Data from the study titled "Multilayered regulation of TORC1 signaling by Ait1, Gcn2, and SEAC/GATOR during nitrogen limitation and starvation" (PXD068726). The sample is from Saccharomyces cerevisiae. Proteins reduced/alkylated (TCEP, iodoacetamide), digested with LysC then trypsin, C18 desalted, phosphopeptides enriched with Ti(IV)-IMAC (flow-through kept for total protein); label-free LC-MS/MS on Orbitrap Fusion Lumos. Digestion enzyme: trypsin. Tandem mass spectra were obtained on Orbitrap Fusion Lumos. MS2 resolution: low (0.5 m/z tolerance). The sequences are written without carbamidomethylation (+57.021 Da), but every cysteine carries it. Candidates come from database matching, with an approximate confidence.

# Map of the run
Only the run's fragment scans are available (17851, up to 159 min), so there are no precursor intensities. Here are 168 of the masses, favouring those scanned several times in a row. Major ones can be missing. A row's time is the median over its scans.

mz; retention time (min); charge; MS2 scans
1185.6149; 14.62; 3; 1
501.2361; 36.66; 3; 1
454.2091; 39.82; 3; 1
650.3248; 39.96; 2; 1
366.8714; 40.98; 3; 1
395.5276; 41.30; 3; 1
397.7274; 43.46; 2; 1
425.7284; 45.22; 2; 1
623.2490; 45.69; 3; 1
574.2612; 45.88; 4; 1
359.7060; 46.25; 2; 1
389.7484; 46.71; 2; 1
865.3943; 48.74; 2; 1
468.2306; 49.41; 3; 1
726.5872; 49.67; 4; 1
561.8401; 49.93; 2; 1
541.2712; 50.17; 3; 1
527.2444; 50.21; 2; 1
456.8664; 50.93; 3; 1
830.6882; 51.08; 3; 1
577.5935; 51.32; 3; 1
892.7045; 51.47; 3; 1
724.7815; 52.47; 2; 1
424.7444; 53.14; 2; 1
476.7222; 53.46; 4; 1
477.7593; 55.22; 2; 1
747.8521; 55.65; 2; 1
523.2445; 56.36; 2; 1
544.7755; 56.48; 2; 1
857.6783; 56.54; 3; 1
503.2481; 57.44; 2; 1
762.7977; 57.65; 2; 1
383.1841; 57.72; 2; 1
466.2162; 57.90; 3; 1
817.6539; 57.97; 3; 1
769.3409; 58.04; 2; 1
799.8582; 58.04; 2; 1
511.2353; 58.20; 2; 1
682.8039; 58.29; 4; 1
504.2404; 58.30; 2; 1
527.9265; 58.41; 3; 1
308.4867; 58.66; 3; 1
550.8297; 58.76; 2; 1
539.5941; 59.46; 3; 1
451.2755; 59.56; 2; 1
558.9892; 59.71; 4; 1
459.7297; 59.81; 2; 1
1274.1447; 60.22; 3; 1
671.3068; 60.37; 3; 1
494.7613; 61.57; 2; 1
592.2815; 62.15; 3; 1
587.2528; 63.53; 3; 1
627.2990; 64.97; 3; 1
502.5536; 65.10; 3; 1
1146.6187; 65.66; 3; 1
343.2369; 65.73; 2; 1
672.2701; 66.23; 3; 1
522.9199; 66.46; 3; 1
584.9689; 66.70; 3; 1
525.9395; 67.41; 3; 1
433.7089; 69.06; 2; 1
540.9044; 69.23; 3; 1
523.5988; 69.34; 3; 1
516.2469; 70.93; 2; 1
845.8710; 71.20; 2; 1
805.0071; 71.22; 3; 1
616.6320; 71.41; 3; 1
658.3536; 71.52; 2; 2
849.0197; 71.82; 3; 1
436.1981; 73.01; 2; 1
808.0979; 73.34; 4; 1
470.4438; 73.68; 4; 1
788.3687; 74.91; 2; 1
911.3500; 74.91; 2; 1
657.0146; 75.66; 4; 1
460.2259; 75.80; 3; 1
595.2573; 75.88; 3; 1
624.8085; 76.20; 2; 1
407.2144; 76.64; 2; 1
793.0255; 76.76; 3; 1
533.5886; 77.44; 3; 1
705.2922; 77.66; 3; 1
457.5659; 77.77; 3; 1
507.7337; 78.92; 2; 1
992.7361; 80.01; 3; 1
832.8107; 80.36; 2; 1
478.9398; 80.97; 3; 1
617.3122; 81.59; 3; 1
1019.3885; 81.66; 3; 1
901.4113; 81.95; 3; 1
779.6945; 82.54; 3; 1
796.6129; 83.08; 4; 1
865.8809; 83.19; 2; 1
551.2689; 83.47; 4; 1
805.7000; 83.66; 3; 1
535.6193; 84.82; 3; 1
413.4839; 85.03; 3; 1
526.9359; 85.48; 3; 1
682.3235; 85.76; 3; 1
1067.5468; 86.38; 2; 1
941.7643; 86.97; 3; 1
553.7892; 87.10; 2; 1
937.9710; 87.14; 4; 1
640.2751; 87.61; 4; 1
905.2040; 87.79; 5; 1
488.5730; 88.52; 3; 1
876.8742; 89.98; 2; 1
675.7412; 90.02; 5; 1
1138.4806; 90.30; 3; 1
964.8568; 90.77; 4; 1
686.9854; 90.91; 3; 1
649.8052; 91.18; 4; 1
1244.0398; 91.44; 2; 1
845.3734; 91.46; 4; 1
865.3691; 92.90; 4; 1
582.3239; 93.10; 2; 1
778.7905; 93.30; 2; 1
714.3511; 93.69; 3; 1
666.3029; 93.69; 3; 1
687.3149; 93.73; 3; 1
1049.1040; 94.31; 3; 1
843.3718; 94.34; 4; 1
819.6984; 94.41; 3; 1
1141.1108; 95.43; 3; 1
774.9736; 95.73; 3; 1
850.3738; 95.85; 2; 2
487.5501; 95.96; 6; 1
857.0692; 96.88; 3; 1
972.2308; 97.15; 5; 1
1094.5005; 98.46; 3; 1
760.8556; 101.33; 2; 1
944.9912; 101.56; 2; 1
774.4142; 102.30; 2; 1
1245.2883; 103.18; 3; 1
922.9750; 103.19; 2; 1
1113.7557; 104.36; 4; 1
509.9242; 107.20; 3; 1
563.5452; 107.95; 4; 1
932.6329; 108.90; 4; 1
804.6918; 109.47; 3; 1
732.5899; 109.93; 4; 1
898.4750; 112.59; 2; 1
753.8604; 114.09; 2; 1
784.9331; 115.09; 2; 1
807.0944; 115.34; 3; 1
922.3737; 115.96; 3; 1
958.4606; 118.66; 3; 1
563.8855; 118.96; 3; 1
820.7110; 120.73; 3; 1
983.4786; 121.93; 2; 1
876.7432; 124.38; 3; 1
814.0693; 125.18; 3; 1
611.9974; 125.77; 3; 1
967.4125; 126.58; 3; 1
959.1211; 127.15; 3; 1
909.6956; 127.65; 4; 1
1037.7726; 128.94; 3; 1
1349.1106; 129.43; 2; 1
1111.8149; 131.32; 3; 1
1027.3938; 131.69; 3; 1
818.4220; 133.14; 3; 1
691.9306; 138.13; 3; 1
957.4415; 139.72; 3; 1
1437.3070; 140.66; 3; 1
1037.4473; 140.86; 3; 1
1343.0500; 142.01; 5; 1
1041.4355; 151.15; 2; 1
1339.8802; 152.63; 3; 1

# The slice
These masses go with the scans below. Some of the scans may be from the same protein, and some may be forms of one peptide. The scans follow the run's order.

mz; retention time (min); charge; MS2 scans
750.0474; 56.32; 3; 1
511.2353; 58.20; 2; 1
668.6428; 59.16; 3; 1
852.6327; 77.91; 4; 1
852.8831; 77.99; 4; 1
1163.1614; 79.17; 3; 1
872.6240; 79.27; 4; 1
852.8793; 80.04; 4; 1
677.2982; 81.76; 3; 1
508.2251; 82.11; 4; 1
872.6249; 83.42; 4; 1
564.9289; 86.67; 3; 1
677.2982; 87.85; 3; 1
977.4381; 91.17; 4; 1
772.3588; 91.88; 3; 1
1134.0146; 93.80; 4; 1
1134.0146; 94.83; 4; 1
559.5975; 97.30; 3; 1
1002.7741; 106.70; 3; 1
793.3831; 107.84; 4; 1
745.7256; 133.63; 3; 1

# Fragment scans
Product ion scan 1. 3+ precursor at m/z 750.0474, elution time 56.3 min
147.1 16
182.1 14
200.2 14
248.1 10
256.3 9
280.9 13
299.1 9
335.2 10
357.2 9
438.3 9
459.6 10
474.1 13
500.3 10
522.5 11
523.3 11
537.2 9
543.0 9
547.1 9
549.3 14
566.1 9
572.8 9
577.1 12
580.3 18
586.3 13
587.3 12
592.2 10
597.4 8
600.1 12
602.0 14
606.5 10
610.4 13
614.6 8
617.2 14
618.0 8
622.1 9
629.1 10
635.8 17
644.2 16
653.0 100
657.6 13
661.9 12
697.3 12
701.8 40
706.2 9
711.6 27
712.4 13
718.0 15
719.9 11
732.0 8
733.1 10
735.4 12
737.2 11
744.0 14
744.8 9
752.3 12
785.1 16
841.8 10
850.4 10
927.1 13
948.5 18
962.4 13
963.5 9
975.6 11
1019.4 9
Peak assignments:
| m/z | ion |
|---|---|
| 147.1 | y1+ |
| 182.1 | b2-H2O+ |
| 200.2 | b2+ |
| 248.1 | y2+ |
| 299.1 | b3+ |
| 335.2 | y3+ |
| 537.2 | y5+ |
| 549.3 | b5+ |
| 850.4 | y15++ |
| 962.4 | y9+ |
| 963.5 | y9+ iso1 |
| 975.6 | y17++ |
Interpretation: QAVLHTQRS(ph)GQPTQVTTSTK (45%) / QAVLHT(ph)QRSGQPTQVTTSTK (35%) / QAVLHTQRSGQPTQVTT(ph)STK (5%)
The peaks do not settle the modification site.

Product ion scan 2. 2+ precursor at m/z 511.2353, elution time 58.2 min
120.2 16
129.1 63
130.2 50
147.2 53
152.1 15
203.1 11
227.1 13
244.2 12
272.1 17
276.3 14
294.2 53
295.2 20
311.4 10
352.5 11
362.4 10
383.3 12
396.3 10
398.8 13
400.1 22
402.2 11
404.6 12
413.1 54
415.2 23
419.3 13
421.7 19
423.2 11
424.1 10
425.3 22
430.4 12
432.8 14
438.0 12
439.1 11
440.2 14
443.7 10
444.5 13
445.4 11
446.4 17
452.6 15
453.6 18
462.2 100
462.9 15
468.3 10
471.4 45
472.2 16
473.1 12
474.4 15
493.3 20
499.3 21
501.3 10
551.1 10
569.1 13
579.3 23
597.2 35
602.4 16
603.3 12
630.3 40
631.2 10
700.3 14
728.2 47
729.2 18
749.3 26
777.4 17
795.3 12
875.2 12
Peak assignments:
| m/z | ion |
|---|---|
| 120.2 | F immonium |
| 129.1 | y1-H2O+ |
| 147.2 | y1+ |
| 227.1 | b2-NH3+ |
| 244.2 | b2+ |
| 294.2 | y2+ |
| 400.1 | b4-H3PO4+ |
| 425.3 | y3+ |
| 462.2 | prec-H3PO4++ |
| 499.3 | b5-H3PO4+ |
| 579.3 | b5-H2O+ |
| 597.2 | b5+ |
| 630.3 | b6-H3PO4+ |
| 631.2 | b6-H3PO4+ iso1 |
| 728.2 | b6+ |
| 729.2 | b6+ iso1 |
| 777.4 | b7-H3PO4+ |
Interpretation: SRS(ph)SVMFK (65%) / SRSS(ph)VMFK (20%)
The peaks do not settle the modification site.

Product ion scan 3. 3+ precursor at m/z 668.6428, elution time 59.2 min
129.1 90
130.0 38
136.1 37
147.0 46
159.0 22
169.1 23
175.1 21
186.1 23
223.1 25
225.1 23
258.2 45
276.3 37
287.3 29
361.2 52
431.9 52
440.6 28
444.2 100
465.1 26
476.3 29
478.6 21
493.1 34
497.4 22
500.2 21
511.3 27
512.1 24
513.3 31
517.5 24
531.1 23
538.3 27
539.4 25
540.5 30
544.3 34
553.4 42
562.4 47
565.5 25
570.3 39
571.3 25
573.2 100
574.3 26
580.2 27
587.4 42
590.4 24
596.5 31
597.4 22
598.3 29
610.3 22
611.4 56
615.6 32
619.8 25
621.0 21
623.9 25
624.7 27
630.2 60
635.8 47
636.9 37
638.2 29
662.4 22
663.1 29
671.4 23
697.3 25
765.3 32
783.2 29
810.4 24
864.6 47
Peak assignments:
| m/z | ion |
|---|---|
| 129.1 | y1-H2O+ |
| 147.0 | y1+ |
| 276.3 | y2+ |
| 444.2 | y4+ |
| 511.3 | b4+ |
| 513.3 | y5-H3PO4+ |
| 553.4 | b15+++ |
| 580.2 | b5-H2O+ |
| 596.5 | b11++ |
| 598.3 | b5+ |
| 611.4 | y5+ or y11++ |
| 635.8 | prec-H3PO4+++ |
| 697.3 | b13++ |
| 783.2 | b7+ |
Interpretation: EEDHSGKPPTITTS(ph)PAEK (65%) / EEDHSGKPPTITT(ph)SPAEK (30%)
The peaks do not settle the modification site.

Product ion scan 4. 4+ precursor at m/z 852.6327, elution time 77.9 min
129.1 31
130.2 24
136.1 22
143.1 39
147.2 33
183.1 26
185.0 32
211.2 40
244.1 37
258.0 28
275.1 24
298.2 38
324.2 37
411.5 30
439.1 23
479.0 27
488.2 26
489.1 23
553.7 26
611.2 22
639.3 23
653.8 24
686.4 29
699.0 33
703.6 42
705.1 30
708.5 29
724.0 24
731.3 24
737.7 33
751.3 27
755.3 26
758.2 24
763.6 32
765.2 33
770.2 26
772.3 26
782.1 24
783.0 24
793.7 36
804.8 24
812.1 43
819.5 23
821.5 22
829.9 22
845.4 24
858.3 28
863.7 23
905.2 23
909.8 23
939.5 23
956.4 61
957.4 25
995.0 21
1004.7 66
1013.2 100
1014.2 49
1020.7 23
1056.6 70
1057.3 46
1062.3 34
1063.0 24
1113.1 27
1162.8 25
Peak assignments:
| m/z | ion |
|---|---|
| 129.1 | y1-H2O+ |
| 143.1 | b2+ |
| 147.2 | y1+ |
| 258.0 | b3+ |
| 439.1 | b5-H2O+ |
| 479.0 | y8++ |
| 488.2 | y4+ |
| 708.5 | y18+++ |
| 731.3 | y6+ |
| 737.7 | y19+++ |
| 770.2 | b8-H2O+ |
| 845.4 | y22+++ |
| 858.3 | b9-NH3+ |
| 939.5 | y8-NH3+ |
| 956.4 | y8+ |
| 957.4 | y8+ iso1 |
| 1013.2 | y17++ or y18-H3PO4++ |
| 1056.6 | y19-H3PO4++ or y29-H3PO4+++ |
| 1062.3 | y18++ |
| 1113.1 | y20-H3PO4++ or y30+++ |
Interpretation: AADQADESSPLLSPSNS(ph)NHPSEHPQQDLNNK (50%) / AADQADESSPLLSPS(ph)NSNHPSEHPQQDLNNK (25%) / AADQADESSPLLS(ph)PSNSNHPSEHPQQDLNNK (15%) / AADQADESSPLLSPSNSNHPS(ph)EHPQQDLNNK (10%)
The peaks do not settle the modification site.

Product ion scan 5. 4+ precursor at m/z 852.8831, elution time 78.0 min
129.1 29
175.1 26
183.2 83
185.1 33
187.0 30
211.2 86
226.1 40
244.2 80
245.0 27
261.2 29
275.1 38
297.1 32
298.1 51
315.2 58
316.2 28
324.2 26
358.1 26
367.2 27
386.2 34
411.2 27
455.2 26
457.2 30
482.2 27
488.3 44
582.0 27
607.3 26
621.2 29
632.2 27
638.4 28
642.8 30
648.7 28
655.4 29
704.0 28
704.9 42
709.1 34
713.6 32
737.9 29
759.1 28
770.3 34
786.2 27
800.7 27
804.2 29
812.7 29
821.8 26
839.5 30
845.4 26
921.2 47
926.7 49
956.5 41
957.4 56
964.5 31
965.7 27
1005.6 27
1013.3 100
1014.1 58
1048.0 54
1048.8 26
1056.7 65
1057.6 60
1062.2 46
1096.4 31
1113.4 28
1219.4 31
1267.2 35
Peak assignments:
| m/z | ion |
|---|---|
| 129.1 | y1-H2O+ |
| 261.2 | y2+ |
| 358.1 | y3-NH3+ or a4+ |
| 386.2 | b4+ |
| 457.2 | b5+ |
| 488.3 | y4+ |
| 655.4 | y11++ |
| 704.0 | y12++ |
| 770.3 | b8-H2O+ |
| 845.4 | y22+++ |
| 921.2 | y16-H3PO4++ |
| 956.5 | y8+ |
| 964.5 | y17-H3PO4++ |
| 1013.3 | y17++ or y18-H3PO4++ |
| 1056.7 | y19-H3PO4++ or y29-H3PO4+++ |
| 1062.2 | y18++ |
| 1267.2 | y22++ |
Interpretation: AADQADESSPLLSPSNS(ph)NHPSEHPQQDLNNK selected as M+1 (65%) / AADQADESSPLLSPSNSNHPS(ph)EHPQQDLNNK selected as M+1 (10%) / AADQADESSPLLSPS(ph)NSNHPSEHPQQDLNNK selected as M+1 (10%)
The peaks do not settle the modification site.

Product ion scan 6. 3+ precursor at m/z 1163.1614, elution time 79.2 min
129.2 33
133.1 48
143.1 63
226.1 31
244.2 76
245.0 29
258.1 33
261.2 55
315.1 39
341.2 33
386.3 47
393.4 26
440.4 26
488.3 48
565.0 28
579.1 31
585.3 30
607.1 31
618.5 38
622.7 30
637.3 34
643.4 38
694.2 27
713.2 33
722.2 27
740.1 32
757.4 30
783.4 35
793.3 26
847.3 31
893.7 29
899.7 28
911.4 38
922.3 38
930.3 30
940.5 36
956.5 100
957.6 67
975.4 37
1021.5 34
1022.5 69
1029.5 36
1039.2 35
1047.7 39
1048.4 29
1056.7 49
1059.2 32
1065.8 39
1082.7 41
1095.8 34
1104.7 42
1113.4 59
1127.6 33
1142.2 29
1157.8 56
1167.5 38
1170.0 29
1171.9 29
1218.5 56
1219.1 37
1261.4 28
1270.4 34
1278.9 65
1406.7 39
Peak assignments:
| m/z | ion |
|---|---|
| 129.2 | y1-H2O+ |
| 143.1 | b2+ |
| 258.1 | b3+ |
| 261.2 | y2+ |
| 386.3 | b4+ |
| 488.3 | y4+ |
| 585.3 | y5-H2O+ |
| 956.5 | y8+ |
| 957.6 | y8+ iso1 |
| 1170.0 | y21-H3PO4++ |
| 1218.5 | y21++ |
| 1406.7 | y12+ |
Interpretation: AADQADESS(ph)PLLS(ph)PSNSNHPSEHPQQDLNNK (50%) / AADQADES(ph)SPLLS(ph)PSNSNHPSEHPQQDLNNK (20%) / AADQADES(ph)S(ph)PLLSPSNSNHPSEHPQQDLNNK (10%)
The peaks do not settle the modification site.

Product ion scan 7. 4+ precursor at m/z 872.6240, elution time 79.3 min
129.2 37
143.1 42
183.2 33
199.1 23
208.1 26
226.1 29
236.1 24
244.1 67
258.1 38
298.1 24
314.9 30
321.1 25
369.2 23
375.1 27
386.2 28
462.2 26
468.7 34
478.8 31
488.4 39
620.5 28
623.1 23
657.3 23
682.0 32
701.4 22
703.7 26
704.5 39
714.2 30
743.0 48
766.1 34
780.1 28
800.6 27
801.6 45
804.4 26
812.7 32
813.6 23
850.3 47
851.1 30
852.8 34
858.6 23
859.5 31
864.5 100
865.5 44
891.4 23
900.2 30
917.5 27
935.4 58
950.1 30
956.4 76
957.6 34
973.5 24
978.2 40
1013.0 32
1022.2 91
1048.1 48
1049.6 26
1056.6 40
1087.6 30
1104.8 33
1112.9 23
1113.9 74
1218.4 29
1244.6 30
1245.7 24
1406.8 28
Peak assignments:
| m/z | ion |
|---|---|
| 129.2 | y1-H2O+ |
| 143.1 | b2+ |
| 258.1 | b3+ |
| 369.2 | b4-NH3+ |
| 375.1 | y3+ |
| 386.2 | b4+ |
| 478.8 | y8++ |
| 488.4 | y4+ |
| 620.5 | y16+++ |
| 682.0 | y18+++ |
| 701.4 | b7+ |
| 703.7 | y12++ |
| 859.5 | y7+ |
| 956.4 | y8+ |
| 973.5 | y17++ |
| 1022.2 | y18++ |
| 1056.6 | y19-H3PO4++ |
| 1112.9 | y20-H3PO4++ |
| 1218.4 | y21++ or y22-H3PO4++ |
| 1406.8 | y12+ |
Interpretation: AADQADESS(ph)PLLS(ph)PSNSNHPSEHPQQDLNNK (70%) / AADQADES(ph)SPLLS(ph)PSNSNHPSEHPQQDLNNK (20%)
The peaks do not settle the modification site.

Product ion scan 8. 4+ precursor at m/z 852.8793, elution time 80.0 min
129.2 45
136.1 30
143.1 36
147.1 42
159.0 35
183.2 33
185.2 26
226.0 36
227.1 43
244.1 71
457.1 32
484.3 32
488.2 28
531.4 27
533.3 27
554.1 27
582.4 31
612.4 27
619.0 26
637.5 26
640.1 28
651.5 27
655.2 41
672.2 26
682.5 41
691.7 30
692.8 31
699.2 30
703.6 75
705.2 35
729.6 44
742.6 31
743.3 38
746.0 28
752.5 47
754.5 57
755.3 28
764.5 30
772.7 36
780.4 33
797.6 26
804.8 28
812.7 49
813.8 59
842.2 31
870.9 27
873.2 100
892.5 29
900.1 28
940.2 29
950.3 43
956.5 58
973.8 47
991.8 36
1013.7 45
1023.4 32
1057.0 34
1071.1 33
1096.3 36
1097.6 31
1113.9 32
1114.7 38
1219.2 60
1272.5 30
Peak assignments:
| m/z | ion |
|---|---|
| 129.2 | y1-H2O+ |
| 143.1 | b2+ |
| 147.1 | y1+ |
| 457.1 | b5+ |
| 488.2 | y4+ |
| 554.1 | b6-H2O+ |
| 873.2 | y15++ |
| 956.5 | y8+ |
| 973.8 | y17++ |
Interpretation: AADQADESS(ph)PLLSPSNSN(deam)HPSEHPQQDLNNK (50%) / AADQADESS(ph)PLLSPSN(deam)SNHPSEHPQQDLNNK (25%)

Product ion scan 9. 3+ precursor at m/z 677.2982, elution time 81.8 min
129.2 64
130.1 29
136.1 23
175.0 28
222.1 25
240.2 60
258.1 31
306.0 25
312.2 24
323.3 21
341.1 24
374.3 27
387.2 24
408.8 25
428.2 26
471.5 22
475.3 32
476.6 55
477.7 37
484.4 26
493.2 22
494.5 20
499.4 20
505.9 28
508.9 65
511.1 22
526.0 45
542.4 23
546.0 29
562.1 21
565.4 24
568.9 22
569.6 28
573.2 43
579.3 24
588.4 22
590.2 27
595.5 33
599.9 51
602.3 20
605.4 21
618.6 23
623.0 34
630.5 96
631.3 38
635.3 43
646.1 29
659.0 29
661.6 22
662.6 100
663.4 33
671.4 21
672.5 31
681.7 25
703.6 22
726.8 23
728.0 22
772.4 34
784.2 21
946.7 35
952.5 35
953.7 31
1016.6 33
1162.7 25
Peak assignments:
| m/z | ion |
|---|---|
| 175.0 | y1+ |
| 258.1 | b2+ |
| 341.1 | b3-H2O+ |
| 374.3 | y3+ |
| 428.2 | b4-H3PO4+ |
| 508.9 | y8++ |
| 565.4 | y9++ |
| 635.3 | y5+ |
| 662.6 | y11++ |
| 671.4 | prec-H2O+++ |
| 772.4 | y6+ |
| 1016.6 | y8+ |
Interpretation: EKTS(ph)T(ph)PPLPM(ox)HFNAQR (55%) / EKT(ph)ST(ph)PPLPM(ox)HFNAQR (40%)
The peaks do not settle the modification site.

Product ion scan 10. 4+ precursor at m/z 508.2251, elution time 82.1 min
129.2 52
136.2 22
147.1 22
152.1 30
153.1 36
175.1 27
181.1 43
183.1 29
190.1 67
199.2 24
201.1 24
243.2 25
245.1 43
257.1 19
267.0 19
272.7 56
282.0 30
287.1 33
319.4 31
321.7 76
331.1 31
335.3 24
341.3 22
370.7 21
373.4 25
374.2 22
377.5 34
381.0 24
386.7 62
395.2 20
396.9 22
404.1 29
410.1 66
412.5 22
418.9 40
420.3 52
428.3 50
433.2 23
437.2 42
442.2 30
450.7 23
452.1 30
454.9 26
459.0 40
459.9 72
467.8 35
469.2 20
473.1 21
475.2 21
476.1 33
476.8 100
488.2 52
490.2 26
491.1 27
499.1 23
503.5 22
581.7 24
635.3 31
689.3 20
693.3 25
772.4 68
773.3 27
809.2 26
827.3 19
Peak assignments:
| m/z | ion |
|---|---|
| 175.1 | y1+ |
| 341.3 | b3-H3PO4+ |
| 377.5 | y9+++ |
| 428.3 | b4-H3PO4+ |
| 459.0 | b8-H3PO4++ |
| 488.2 | y4+ |
| 635.3 | y5+ |
| 689.3 | b5-H2O+ or b11-H2O++ |
| 772.4 | y6+ |
| 773.3 | y6+ iso1 |
Interpretation: EKT(ph)ST(ph)PPLPM(ox)HFNAQR (55%) / EKTS(ph)T(ph)PPLPM(ox)HFNAQR (35%) / EKT(ph)S(ph)TPPLPM(ox)HFNAQR (5%)
The peaks do not settle the modification site.

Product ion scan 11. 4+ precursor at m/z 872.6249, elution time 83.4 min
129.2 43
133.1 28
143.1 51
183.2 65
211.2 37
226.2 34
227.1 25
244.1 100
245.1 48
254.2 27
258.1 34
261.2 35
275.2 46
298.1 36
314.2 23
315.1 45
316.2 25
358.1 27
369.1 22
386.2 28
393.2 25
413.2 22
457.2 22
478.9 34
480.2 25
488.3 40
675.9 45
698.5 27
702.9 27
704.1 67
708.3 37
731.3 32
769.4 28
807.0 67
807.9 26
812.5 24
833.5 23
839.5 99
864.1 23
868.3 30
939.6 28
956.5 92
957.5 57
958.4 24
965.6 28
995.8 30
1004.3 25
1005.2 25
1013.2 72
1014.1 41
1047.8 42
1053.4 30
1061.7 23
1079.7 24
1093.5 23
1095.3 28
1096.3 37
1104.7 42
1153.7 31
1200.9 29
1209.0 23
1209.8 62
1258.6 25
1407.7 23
Peak assignments:
| m/z | ion |
|---|---|
| 129.2 | y1-H2O+ |
| 143.1 | b2+ |
| 258.1 | b3+ |
| 261.2 | y2+ |
| 358.1 | y3-NH3+ or a4+ |
| 369.1 | b4-NH3+ |
| 386.2 | b4+ |
| 457.2 | b5+ |
| 478.9 | y8++ |
| 488.3 | y4+ |
| 702.9 | y17+++ |
| 704.1 | y12++ |
| 731.3 | y6+ |
| 839.5 | y21+++ or y22-H3PO4+++ |
| 864.1 | y15-H3PO4++ |
| 868.3 | prec-H2O++++ |
| 939.6 | y8-NH3+ |
| 956.5 | y8+ |
| 957.5 | y8+ iso1 |
| 1053.4 | y17++ |
| 1093.5 | y9+ |
| 1209.8 | y21-H3PO4++ |
| 1258.6 | y21++ |
Interpretation: AADQADESSPLLSPS(ph)NS(ph)NHPSEHPQQDLNNK (25%) / AADQADESSPLLS(ph)PSNS(ph)NHPSEHPQQDLNNK (20%) / AADQADESSPLLSPS(ph)NSNHPS(ph)EHPQQDLNNK (10%) / AADQADESSPLLS(ph)PS(ph)NSNHPSEHPQQDLNNK (5%)
The peaks do not settle the modification site.

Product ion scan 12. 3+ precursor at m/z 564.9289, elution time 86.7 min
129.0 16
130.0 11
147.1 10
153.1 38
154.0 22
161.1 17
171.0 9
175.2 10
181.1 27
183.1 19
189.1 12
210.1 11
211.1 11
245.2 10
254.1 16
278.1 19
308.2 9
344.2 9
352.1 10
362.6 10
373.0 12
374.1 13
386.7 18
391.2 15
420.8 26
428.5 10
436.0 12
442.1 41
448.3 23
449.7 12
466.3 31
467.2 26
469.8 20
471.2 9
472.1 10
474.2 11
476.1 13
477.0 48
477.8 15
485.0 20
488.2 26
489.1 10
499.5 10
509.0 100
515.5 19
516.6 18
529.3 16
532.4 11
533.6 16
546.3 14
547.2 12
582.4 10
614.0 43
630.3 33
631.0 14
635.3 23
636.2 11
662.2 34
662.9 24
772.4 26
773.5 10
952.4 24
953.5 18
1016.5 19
Peak assignments:
| m/z | ion |
|---|---|
| 161.1 | a2+ |
| 175.2 | y1+ |
| 189.1 | b2+ |
| 352.1 | b3-H2O+ |
| 386.7 | y6++ |
| 442.1 | y11+++ |
| 466.3 | b5-H3PO4+ |
| 471.2 | y4-NH3+ |
| 488.2 | y4+ |
| 489.1 | y4+ iso1 |
| 509.0 | y8++ |
| 532.4 | prec-H3PO4+++ |
| 614.0 | y10++ |
| 635.3 | y5+ |
| 636.2 | y5+ iso1 |
| 662.2 | y11++ |
| 772.4 | y6+ |
| 773.5 | y6+ iso1 |
| 1016.5 | y8+ |
Interpretation: TST(ph)PPLPM(ox)HFNAQR (80%) / TS(ph)TPPLPM(ox)HFNAQR (10%) / T(ph)STPPLPM(ox)HFNAQR (10%)
The peaks do not settle the modification site.

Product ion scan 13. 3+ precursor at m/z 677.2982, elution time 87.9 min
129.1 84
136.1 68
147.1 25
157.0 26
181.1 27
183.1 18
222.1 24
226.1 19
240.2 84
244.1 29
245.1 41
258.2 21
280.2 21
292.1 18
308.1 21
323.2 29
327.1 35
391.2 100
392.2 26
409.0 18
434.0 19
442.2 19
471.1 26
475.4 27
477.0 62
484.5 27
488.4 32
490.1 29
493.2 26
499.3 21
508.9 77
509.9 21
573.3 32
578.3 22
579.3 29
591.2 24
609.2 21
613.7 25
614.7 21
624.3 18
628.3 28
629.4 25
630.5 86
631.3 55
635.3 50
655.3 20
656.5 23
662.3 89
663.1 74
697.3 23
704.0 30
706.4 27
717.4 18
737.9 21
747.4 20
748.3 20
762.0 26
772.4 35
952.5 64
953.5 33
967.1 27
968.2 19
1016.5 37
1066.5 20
Peak assignments:
| m/z | ion |
|---|---|
| 240.2 | b2-H2O+ |
| 258.2 | b2+ |
| 442.2 | y11+++ or b7-H2O++ |
| 488.4 | y4+ |
| 508.9 | y8++ |
| 609.2 | b5-H3PO4+ |
| 635.3 | y5+ |
| 662.3 | y11++ |
| 704.0 | y12-H3PO4++ |
| 706.4 | b6-H3PO4+ |
| 747.4 | y13-H3PO4++ |
| 772.4 | y6+ |
| 1016.5 | y8+ |
Interpretation: EKT(ph)ST(ph)PPLPM(ox)HFNAQR (65%) / EKTS(ph)T(ph)PPLPM(ox)HFNAQR (20%) / EKT(ph)S(ph)TPPLPM(ox)HFNAQR (10%)
The peaks do not settle the modification site.

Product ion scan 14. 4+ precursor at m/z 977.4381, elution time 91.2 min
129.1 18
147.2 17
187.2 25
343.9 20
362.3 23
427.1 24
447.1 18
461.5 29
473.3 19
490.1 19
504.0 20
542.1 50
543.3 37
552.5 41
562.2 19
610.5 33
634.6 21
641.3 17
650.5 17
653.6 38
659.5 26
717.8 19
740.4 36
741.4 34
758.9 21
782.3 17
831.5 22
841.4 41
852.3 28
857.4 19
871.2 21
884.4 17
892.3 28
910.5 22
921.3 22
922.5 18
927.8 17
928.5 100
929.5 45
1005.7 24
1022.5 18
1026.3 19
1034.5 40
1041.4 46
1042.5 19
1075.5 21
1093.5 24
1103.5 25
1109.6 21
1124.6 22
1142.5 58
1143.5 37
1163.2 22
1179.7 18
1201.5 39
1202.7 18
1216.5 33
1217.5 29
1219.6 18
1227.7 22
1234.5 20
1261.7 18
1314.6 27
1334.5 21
Peak assignments:
| m/z | ion |
|---|---|
| 129.1 | y1-H2O+ |
| 147.2 | y1+ |
| 362.3 | y3+ |
| 427.1 | b7++ |
| 473.3 | b4+ |
| 610.5 | b10++ |
| 740.4 | y6+ |
| 841.4 | y7+ |
| 852.3 | b7+ |
| 921.3 | b8-H3PO4+ |
| 928.5 | y8+ |
| 929.5 | y8+ iso1 |
| 1005.7 | b18++ |
| 1041.4 | y9+ |
| 1042.5 | y9+ iso1 |
| 1124.6 | y10-H2O+ |
| 1142.5 | y10+ |
| 1143.5 | y10+ iso1 |
| 1201.5 | b10-H2O+ |
| 1227.7 | b23-H3PO4++ |
| 1234.5 | b11-H3PO4+ |
| 1334.5 | b25-H3PO4++ |
Interpretation: TTRNS(ph)PDS(ph)ISIPNSGANHGNENQNVTISTSYQNTK (75%) / TT(ph)RNSPDS(ph)ISIPNSGANHGNENQNVTISTSYQNTK (10%) / T(ph)TRNSPDS(ph)ISIPNSGANHGNENQNVTISTSYQNTK (5%)
The peaks do not settle the modification site.

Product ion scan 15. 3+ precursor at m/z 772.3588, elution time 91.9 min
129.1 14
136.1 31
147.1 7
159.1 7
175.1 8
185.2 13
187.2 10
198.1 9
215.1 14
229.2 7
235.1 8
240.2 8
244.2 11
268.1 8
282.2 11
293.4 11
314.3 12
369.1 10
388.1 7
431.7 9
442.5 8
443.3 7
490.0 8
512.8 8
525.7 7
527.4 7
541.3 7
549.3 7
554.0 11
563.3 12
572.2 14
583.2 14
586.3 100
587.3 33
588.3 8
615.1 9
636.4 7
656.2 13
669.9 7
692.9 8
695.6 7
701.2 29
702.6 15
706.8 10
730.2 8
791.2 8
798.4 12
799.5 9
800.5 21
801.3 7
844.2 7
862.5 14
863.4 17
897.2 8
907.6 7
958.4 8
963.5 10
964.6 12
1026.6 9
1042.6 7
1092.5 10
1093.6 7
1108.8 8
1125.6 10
Peak assignments:
| m/z | ion |
|---|---|
| 136.1 | Y immonium |
| 175.1 | y1+ |
| 187.2 | a2+ |
| 215.1 | b2+ |
| 314.3 | b3+ |
| 388.1 | y3+ |
| 572.2 | b5+ |
| 586.3 | y5+ |
| 587.3 | y5+ iso1 |
| 701.2 | y6+ or y17+++ |
| 800.5 | y7+ |
| 801.3 | y7+ iso1 |
| 863.4 | y14-H2O++ |
| 963.5 | y8+ |
| 964.6 | b16++ |
| 1092.5 | y9+ |
| 1093.6 | y9+ iso1 |
| 1108.8 | y18++ |
| 1125.6 | b10-H3PO4+ |
Interpretation: VDVEEKS(ph)QEVEYVDPTVNR (99%)

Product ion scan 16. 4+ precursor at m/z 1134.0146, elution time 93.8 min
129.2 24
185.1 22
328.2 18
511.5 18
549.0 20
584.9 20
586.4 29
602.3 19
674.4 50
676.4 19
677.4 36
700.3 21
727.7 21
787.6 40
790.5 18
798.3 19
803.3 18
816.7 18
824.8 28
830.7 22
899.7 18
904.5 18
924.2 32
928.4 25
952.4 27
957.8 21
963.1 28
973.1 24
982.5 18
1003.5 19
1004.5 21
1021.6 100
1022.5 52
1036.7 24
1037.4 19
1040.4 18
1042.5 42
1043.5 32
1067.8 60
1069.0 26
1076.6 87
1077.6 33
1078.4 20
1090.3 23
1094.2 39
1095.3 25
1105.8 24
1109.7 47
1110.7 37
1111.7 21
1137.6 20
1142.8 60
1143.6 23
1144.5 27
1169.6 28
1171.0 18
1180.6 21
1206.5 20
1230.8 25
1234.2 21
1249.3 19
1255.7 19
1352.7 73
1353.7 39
Peak assignments:
| m/z | ion |
|---|---|
| 129.2 | y1-H2O+ |
| 328.2 | b3-H3PO4+ or y3-H2O+ |
| 511.5 | y9++ |
| 584.9 | y10++ |
| 586.4 | y5-NH3+ |
| 674.4 | y6+ |
| 700.3 | b6-H3PO4+ |
| 727.7 | y13++ |
| 787.6 | y7+ |
| 798.3 | b6+ |
| 904.5 | y25+++ |
| 963.1 | b17-H3PO4++ |
| 1004.5 | y9-NH3+ |
| 1021.6 | y9+ |
| 1022.5 | y9+ iso1 |
| 1042.5 | b9-H3PO4+ |
| 1043.5 | b9-H3PO4+ iso1 |
| 1076.6 | y20++ |
| 1109.7 | prec-H3PO4++++ |
| 1142.8 | b20-H3PO4++ |
| 1255.7 | y11+ |
| 1352.7 | y12+ |
| 1353.7 | y12+ iso1 |
Interpretation: (ac)-S(ph)DTEKDKDVPM(ox)VDSHEATEEPPTTSTNTPSFPHLAQEQAK (50%) / (ac)-SDT(ph)EKDKDVPM(ox)VDSHEATEEPPTTSTNTPSFPHLAQEQAK (35%)
The peaks do not settle the modification site.

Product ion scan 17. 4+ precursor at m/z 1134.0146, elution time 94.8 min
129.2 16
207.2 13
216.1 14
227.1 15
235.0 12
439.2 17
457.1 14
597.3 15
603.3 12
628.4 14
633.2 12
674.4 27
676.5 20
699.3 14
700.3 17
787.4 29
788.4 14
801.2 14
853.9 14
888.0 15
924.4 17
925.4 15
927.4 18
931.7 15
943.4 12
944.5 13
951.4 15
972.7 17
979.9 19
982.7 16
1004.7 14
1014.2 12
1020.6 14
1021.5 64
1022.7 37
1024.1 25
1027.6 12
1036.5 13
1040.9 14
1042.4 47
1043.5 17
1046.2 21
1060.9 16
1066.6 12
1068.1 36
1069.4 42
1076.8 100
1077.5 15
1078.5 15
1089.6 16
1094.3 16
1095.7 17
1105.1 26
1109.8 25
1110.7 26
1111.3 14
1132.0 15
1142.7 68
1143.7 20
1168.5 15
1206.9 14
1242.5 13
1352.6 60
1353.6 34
Peak assignments:
| m/z | ion |
|---|---|
| 227.1 | b2-H3PO4+ |
| 457.1 | b4-H3PO4+ |
| 603.3 | y5+ |
| 628.4 | y11++ |
| 674.4 | y6+ |
| 700.3 | b6-H3PO4+ |
| 787.4 | y7+ |
| 788.4 | y7+ iso1 |
| 924.4 | y8+ |
| 927.4 | b16-H3PO4++ |
| 943.4 | b8-H3PO4+ |
| 1021.5 | y9+ |
| 1022.7 | y9+ iso1 |
| 1042.4 | b9-H3PO4+ |
| 1043.5 | b9-H3PO4+ iso1 |
| 1076.8 | y20++ |
| 1109.8 | prec-H3PO4++++ |
| 1132.0 | y21-H2O++ or y31+++ |
| 1142.7 | b20-H3PO4++ |
| 1168.5 | y10+ |
| 1352.6 | y12+ |
| 1353.6 | y12+ iso1 |
Interpretation: (ac)-S(ph)DTEKDKDVPM(ox)VDSHEATEEPPTTSTNTPSFPHLAQEQAK (60%) / (ac)-SDT(ph)EKDKDVPM(ox)VDSHEATEEPPTTSTNTPSFPHLAQEQAK (10%) / (ac)-SDTEKDKDVPM(ox)VDSHEATEEPPTTSTNT(ph)PSFPHLAQEQAK (5%)
The peaks do not settle the modification site.

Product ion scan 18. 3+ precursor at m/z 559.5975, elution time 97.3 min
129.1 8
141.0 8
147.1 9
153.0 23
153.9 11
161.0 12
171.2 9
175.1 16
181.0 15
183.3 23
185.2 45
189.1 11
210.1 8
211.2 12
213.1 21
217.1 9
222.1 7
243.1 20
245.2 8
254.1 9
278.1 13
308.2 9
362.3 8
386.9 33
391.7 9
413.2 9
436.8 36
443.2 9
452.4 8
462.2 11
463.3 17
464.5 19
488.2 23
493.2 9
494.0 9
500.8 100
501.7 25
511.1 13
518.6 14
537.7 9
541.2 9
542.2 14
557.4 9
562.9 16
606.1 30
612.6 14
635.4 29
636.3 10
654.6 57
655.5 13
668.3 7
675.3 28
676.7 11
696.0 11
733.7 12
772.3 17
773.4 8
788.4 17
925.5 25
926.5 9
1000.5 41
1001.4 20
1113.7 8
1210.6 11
Peak assignments:
| m/z | ion |
|---|---|
| 161.0 | a2+ |
| 175.1 | y1+ |
| 189.1 | b2+ |
| 386.9 | y6++ |
| 436.8 | y11+++ |
| 452.4 | y7++ |
| 488.2 | y4+ |
| 500.8 | y8++ |
| 557.4 | y9++ |
| 606.1 | y10++ |
| 635.4 | y5+ |
| 636.3 | y5+ iso1 |
| 654.6 | y11++ |
| 696.0 | y12-H3PO4++ |
| 772.3 | y6+ |
| 773.4 | y6+ iso1 |
| 788.4 | y13++ |
| 1000.5 | y8+ |
| 1001.4 | y8+ iso1 |
| 1113.7 | y9+ |
| 1210.6 | y10+ |
Interpretation: TST(ph)PPLPMHFNAQR (95%)

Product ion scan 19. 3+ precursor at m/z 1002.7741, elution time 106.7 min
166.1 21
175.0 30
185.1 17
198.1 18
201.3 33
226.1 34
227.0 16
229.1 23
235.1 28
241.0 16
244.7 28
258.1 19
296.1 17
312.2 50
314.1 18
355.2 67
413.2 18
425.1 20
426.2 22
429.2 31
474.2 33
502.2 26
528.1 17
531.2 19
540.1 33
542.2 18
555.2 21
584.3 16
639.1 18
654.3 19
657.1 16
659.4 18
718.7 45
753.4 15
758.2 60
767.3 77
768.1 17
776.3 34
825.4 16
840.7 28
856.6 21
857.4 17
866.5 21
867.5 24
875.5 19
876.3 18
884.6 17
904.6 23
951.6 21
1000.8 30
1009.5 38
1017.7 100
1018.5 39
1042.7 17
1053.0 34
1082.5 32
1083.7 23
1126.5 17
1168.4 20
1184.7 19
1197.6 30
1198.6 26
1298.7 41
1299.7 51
Peak assignments:
| m/z | ion |
|---|---|
| 175.0 | y1+ |
| 201.3 | a2+ |
| 229.1 | b2+ |
| 312.2 | y2+ |
| 413.2 | b4-H3PO4+ |
| 542.2 | b5-H3PO4+ |
| 555.2 | y4+ |
| 654.3 | y5+ |
| 657.1 | b6-H3PO4+ |
| 718.7 | y12++ |
| 767.3 | y6+ or y13++ |
| 840.7 | y14++ |
| 856.6 | b15-H3PO4++ |
| 866.5 | y7+ |
| 875.5 | b8-H3PO4+ |
| 1017.7 | y17++ |
| 1053.0 | y18++ |
| 1082.5 | y9+ |
| 1083.7 | y9+ iso1 |
| 1126.5 | y19++ |
| 1197.6 | y10+ |
| 1198.6 | y10+ iso1 |
| 1298.7 | y11+ |
Interpretation: VES(ph)DEDFAPQEFPHTDTDVIVNEHR (99%)

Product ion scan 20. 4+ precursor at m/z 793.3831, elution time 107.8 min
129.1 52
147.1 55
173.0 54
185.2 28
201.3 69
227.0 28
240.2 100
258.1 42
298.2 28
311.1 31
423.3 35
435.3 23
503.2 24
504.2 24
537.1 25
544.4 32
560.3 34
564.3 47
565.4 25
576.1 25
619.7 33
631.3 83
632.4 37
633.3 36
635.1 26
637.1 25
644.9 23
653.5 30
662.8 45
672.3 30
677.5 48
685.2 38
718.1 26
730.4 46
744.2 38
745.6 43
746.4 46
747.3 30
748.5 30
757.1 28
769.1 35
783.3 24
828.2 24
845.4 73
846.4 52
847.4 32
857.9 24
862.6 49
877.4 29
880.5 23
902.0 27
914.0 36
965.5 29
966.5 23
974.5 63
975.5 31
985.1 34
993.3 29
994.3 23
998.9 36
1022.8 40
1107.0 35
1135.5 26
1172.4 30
Peak assignments:
| m/z | ion |
|---|---|
| 129.1 | y1-H2O+ |
| 147.1 | y1+ |
| 185.2 | b2+ |
| 298.2 | b3+ |
| 435.3 | b4+ |
| 544.4 | y4+ |
| 564.3 | b5+ |
| 631.3 | y5+ |
| 632.4 | y5+ iso1 |
| 677.5 | b6+ |
| 730.4 | y6+ |
| 745.6 | b14-H3PO4++ |
| 748.5 | b7+ |
| 769.1 | prec-H3PO4++++ |
| 845.4 | y7+ |
| 862.6 | b8+ or b15++ |
| 914.0 | y15++ |
| 974.5 | y8+ |
| 975.5 | y8+ iso1 |
Interpretation: LALHELANFS(ph)PANEHDDEIEDVSQLRK (99%)

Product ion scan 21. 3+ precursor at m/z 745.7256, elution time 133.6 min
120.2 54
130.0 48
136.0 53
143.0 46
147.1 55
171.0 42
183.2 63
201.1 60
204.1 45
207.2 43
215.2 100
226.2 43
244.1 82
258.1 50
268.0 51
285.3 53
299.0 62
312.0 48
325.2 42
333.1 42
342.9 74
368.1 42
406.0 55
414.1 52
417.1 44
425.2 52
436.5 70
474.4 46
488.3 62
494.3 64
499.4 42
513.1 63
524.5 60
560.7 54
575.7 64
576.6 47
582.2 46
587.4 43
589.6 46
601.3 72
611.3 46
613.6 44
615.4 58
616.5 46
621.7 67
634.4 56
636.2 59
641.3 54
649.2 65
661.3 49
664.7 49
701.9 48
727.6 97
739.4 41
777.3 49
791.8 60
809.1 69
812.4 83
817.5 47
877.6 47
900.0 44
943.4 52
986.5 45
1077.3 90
Peak assignments: none
Interpretation: unidentified

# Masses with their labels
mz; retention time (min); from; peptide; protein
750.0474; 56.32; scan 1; QAVLHTQRS(ph)GQPTQVTTSTK (site uncertain); MAM3
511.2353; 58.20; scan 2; SRS(ph)SVMFK (site uncertain); BCY1
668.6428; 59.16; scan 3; EEDHSGKPPTITTS(ph)PAEK (site uncertain); DIG2
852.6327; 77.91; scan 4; AADQADESSPLLSPSNS(ph)NHPSEHPQQDLNNK (site uncertain); MAM3
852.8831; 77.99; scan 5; AADQADESSPLLSPSNS(ph)NHPSEHPQQDLNNK selected as M+1 (site uncertain); MAM3
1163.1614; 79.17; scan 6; AADQADESS(ph)PLLS(ph)PSNSNHPSEHPQQDLNNK (only a guess); MAM3, if the peptide is right
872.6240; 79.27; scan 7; AADQADESS(ph)PLLS(ph)PSNSNHPSEHPQQDLNNK (site uncertain); MAM3
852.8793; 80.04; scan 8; AADQADESS(ph)PLLSPSNSN(deam)HPSEHPQQDLNNK (only a guess); MAM3, if the peptide is right
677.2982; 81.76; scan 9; EKTS(ph)T(ph)PPLPM(ox)HFNAQR (site uncertain); BCY1
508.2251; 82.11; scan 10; EKT(ph)ST(ph)PPLPM(ox)HFNAQR (site uncertain); BCY1
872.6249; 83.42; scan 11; AADQADESSPLLSPS(ph)NS(ph)NHPSEHPQQDLNNK (only a guess); MAM3, if the peptide is right
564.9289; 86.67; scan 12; TST(ph)PPLPM(ox)HFNAQR (site uncertain); BCY1
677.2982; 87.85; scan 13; EKT(ph)ST(ph)PPLPM(ox)HFNAQR (site uncertain); BCY1
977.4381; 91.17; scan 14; TTRNS(ph)PDS(ph)ISIPNSGANHGNENQNVTISTSYQNTK (site uncertain); MAM3
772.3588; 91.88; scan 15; VDVEEKS(ph)QEVEYVDPTVNR; RPN7
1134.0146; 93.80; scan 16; (ac)-S(ph)DTEKDKDVPM(ox)VDSHEATEEPPTTSTNTPSFPHLAQEQAK (site uncertain); RSC8
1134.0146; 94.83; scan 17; (ac)-S(ph)DTEKDKDVPM(ox)VDSHEATEEPPTTSTNTPSFPHLAQEQAK (uncertain); RSC8, if the peptide is right
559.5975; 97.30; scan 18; TST(ph)PPLPMHFNAQR; BCY1
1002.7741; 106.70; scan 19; VES(ph)DEDFAPQEFPHTDTDVIVNEHR; CHO1
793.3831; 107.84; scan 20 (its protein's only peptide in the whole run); LALHELANFS(ph)PANEHDDEIEDVSQLRK; HIF1 (rests on one peptide)
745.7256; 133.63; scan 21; unlabelled; -

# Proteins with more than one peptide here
- Scans 1, 4, 5, 7 and 14: 3 peptides of Protein MAM3 (MAM3, Q12296). These scans cover residues 427-457 and 554-608 of its 706 residues. Scans 6, 8 and 11 may belong here too.
- Scans 2, 9, 10, 12, 13 and 18: 3 peptides of cAMP-dependent protein kinase regulatory subunit (BCY1, P07278). These scans cover residues 81-88 and 127-142 of its 416 residues.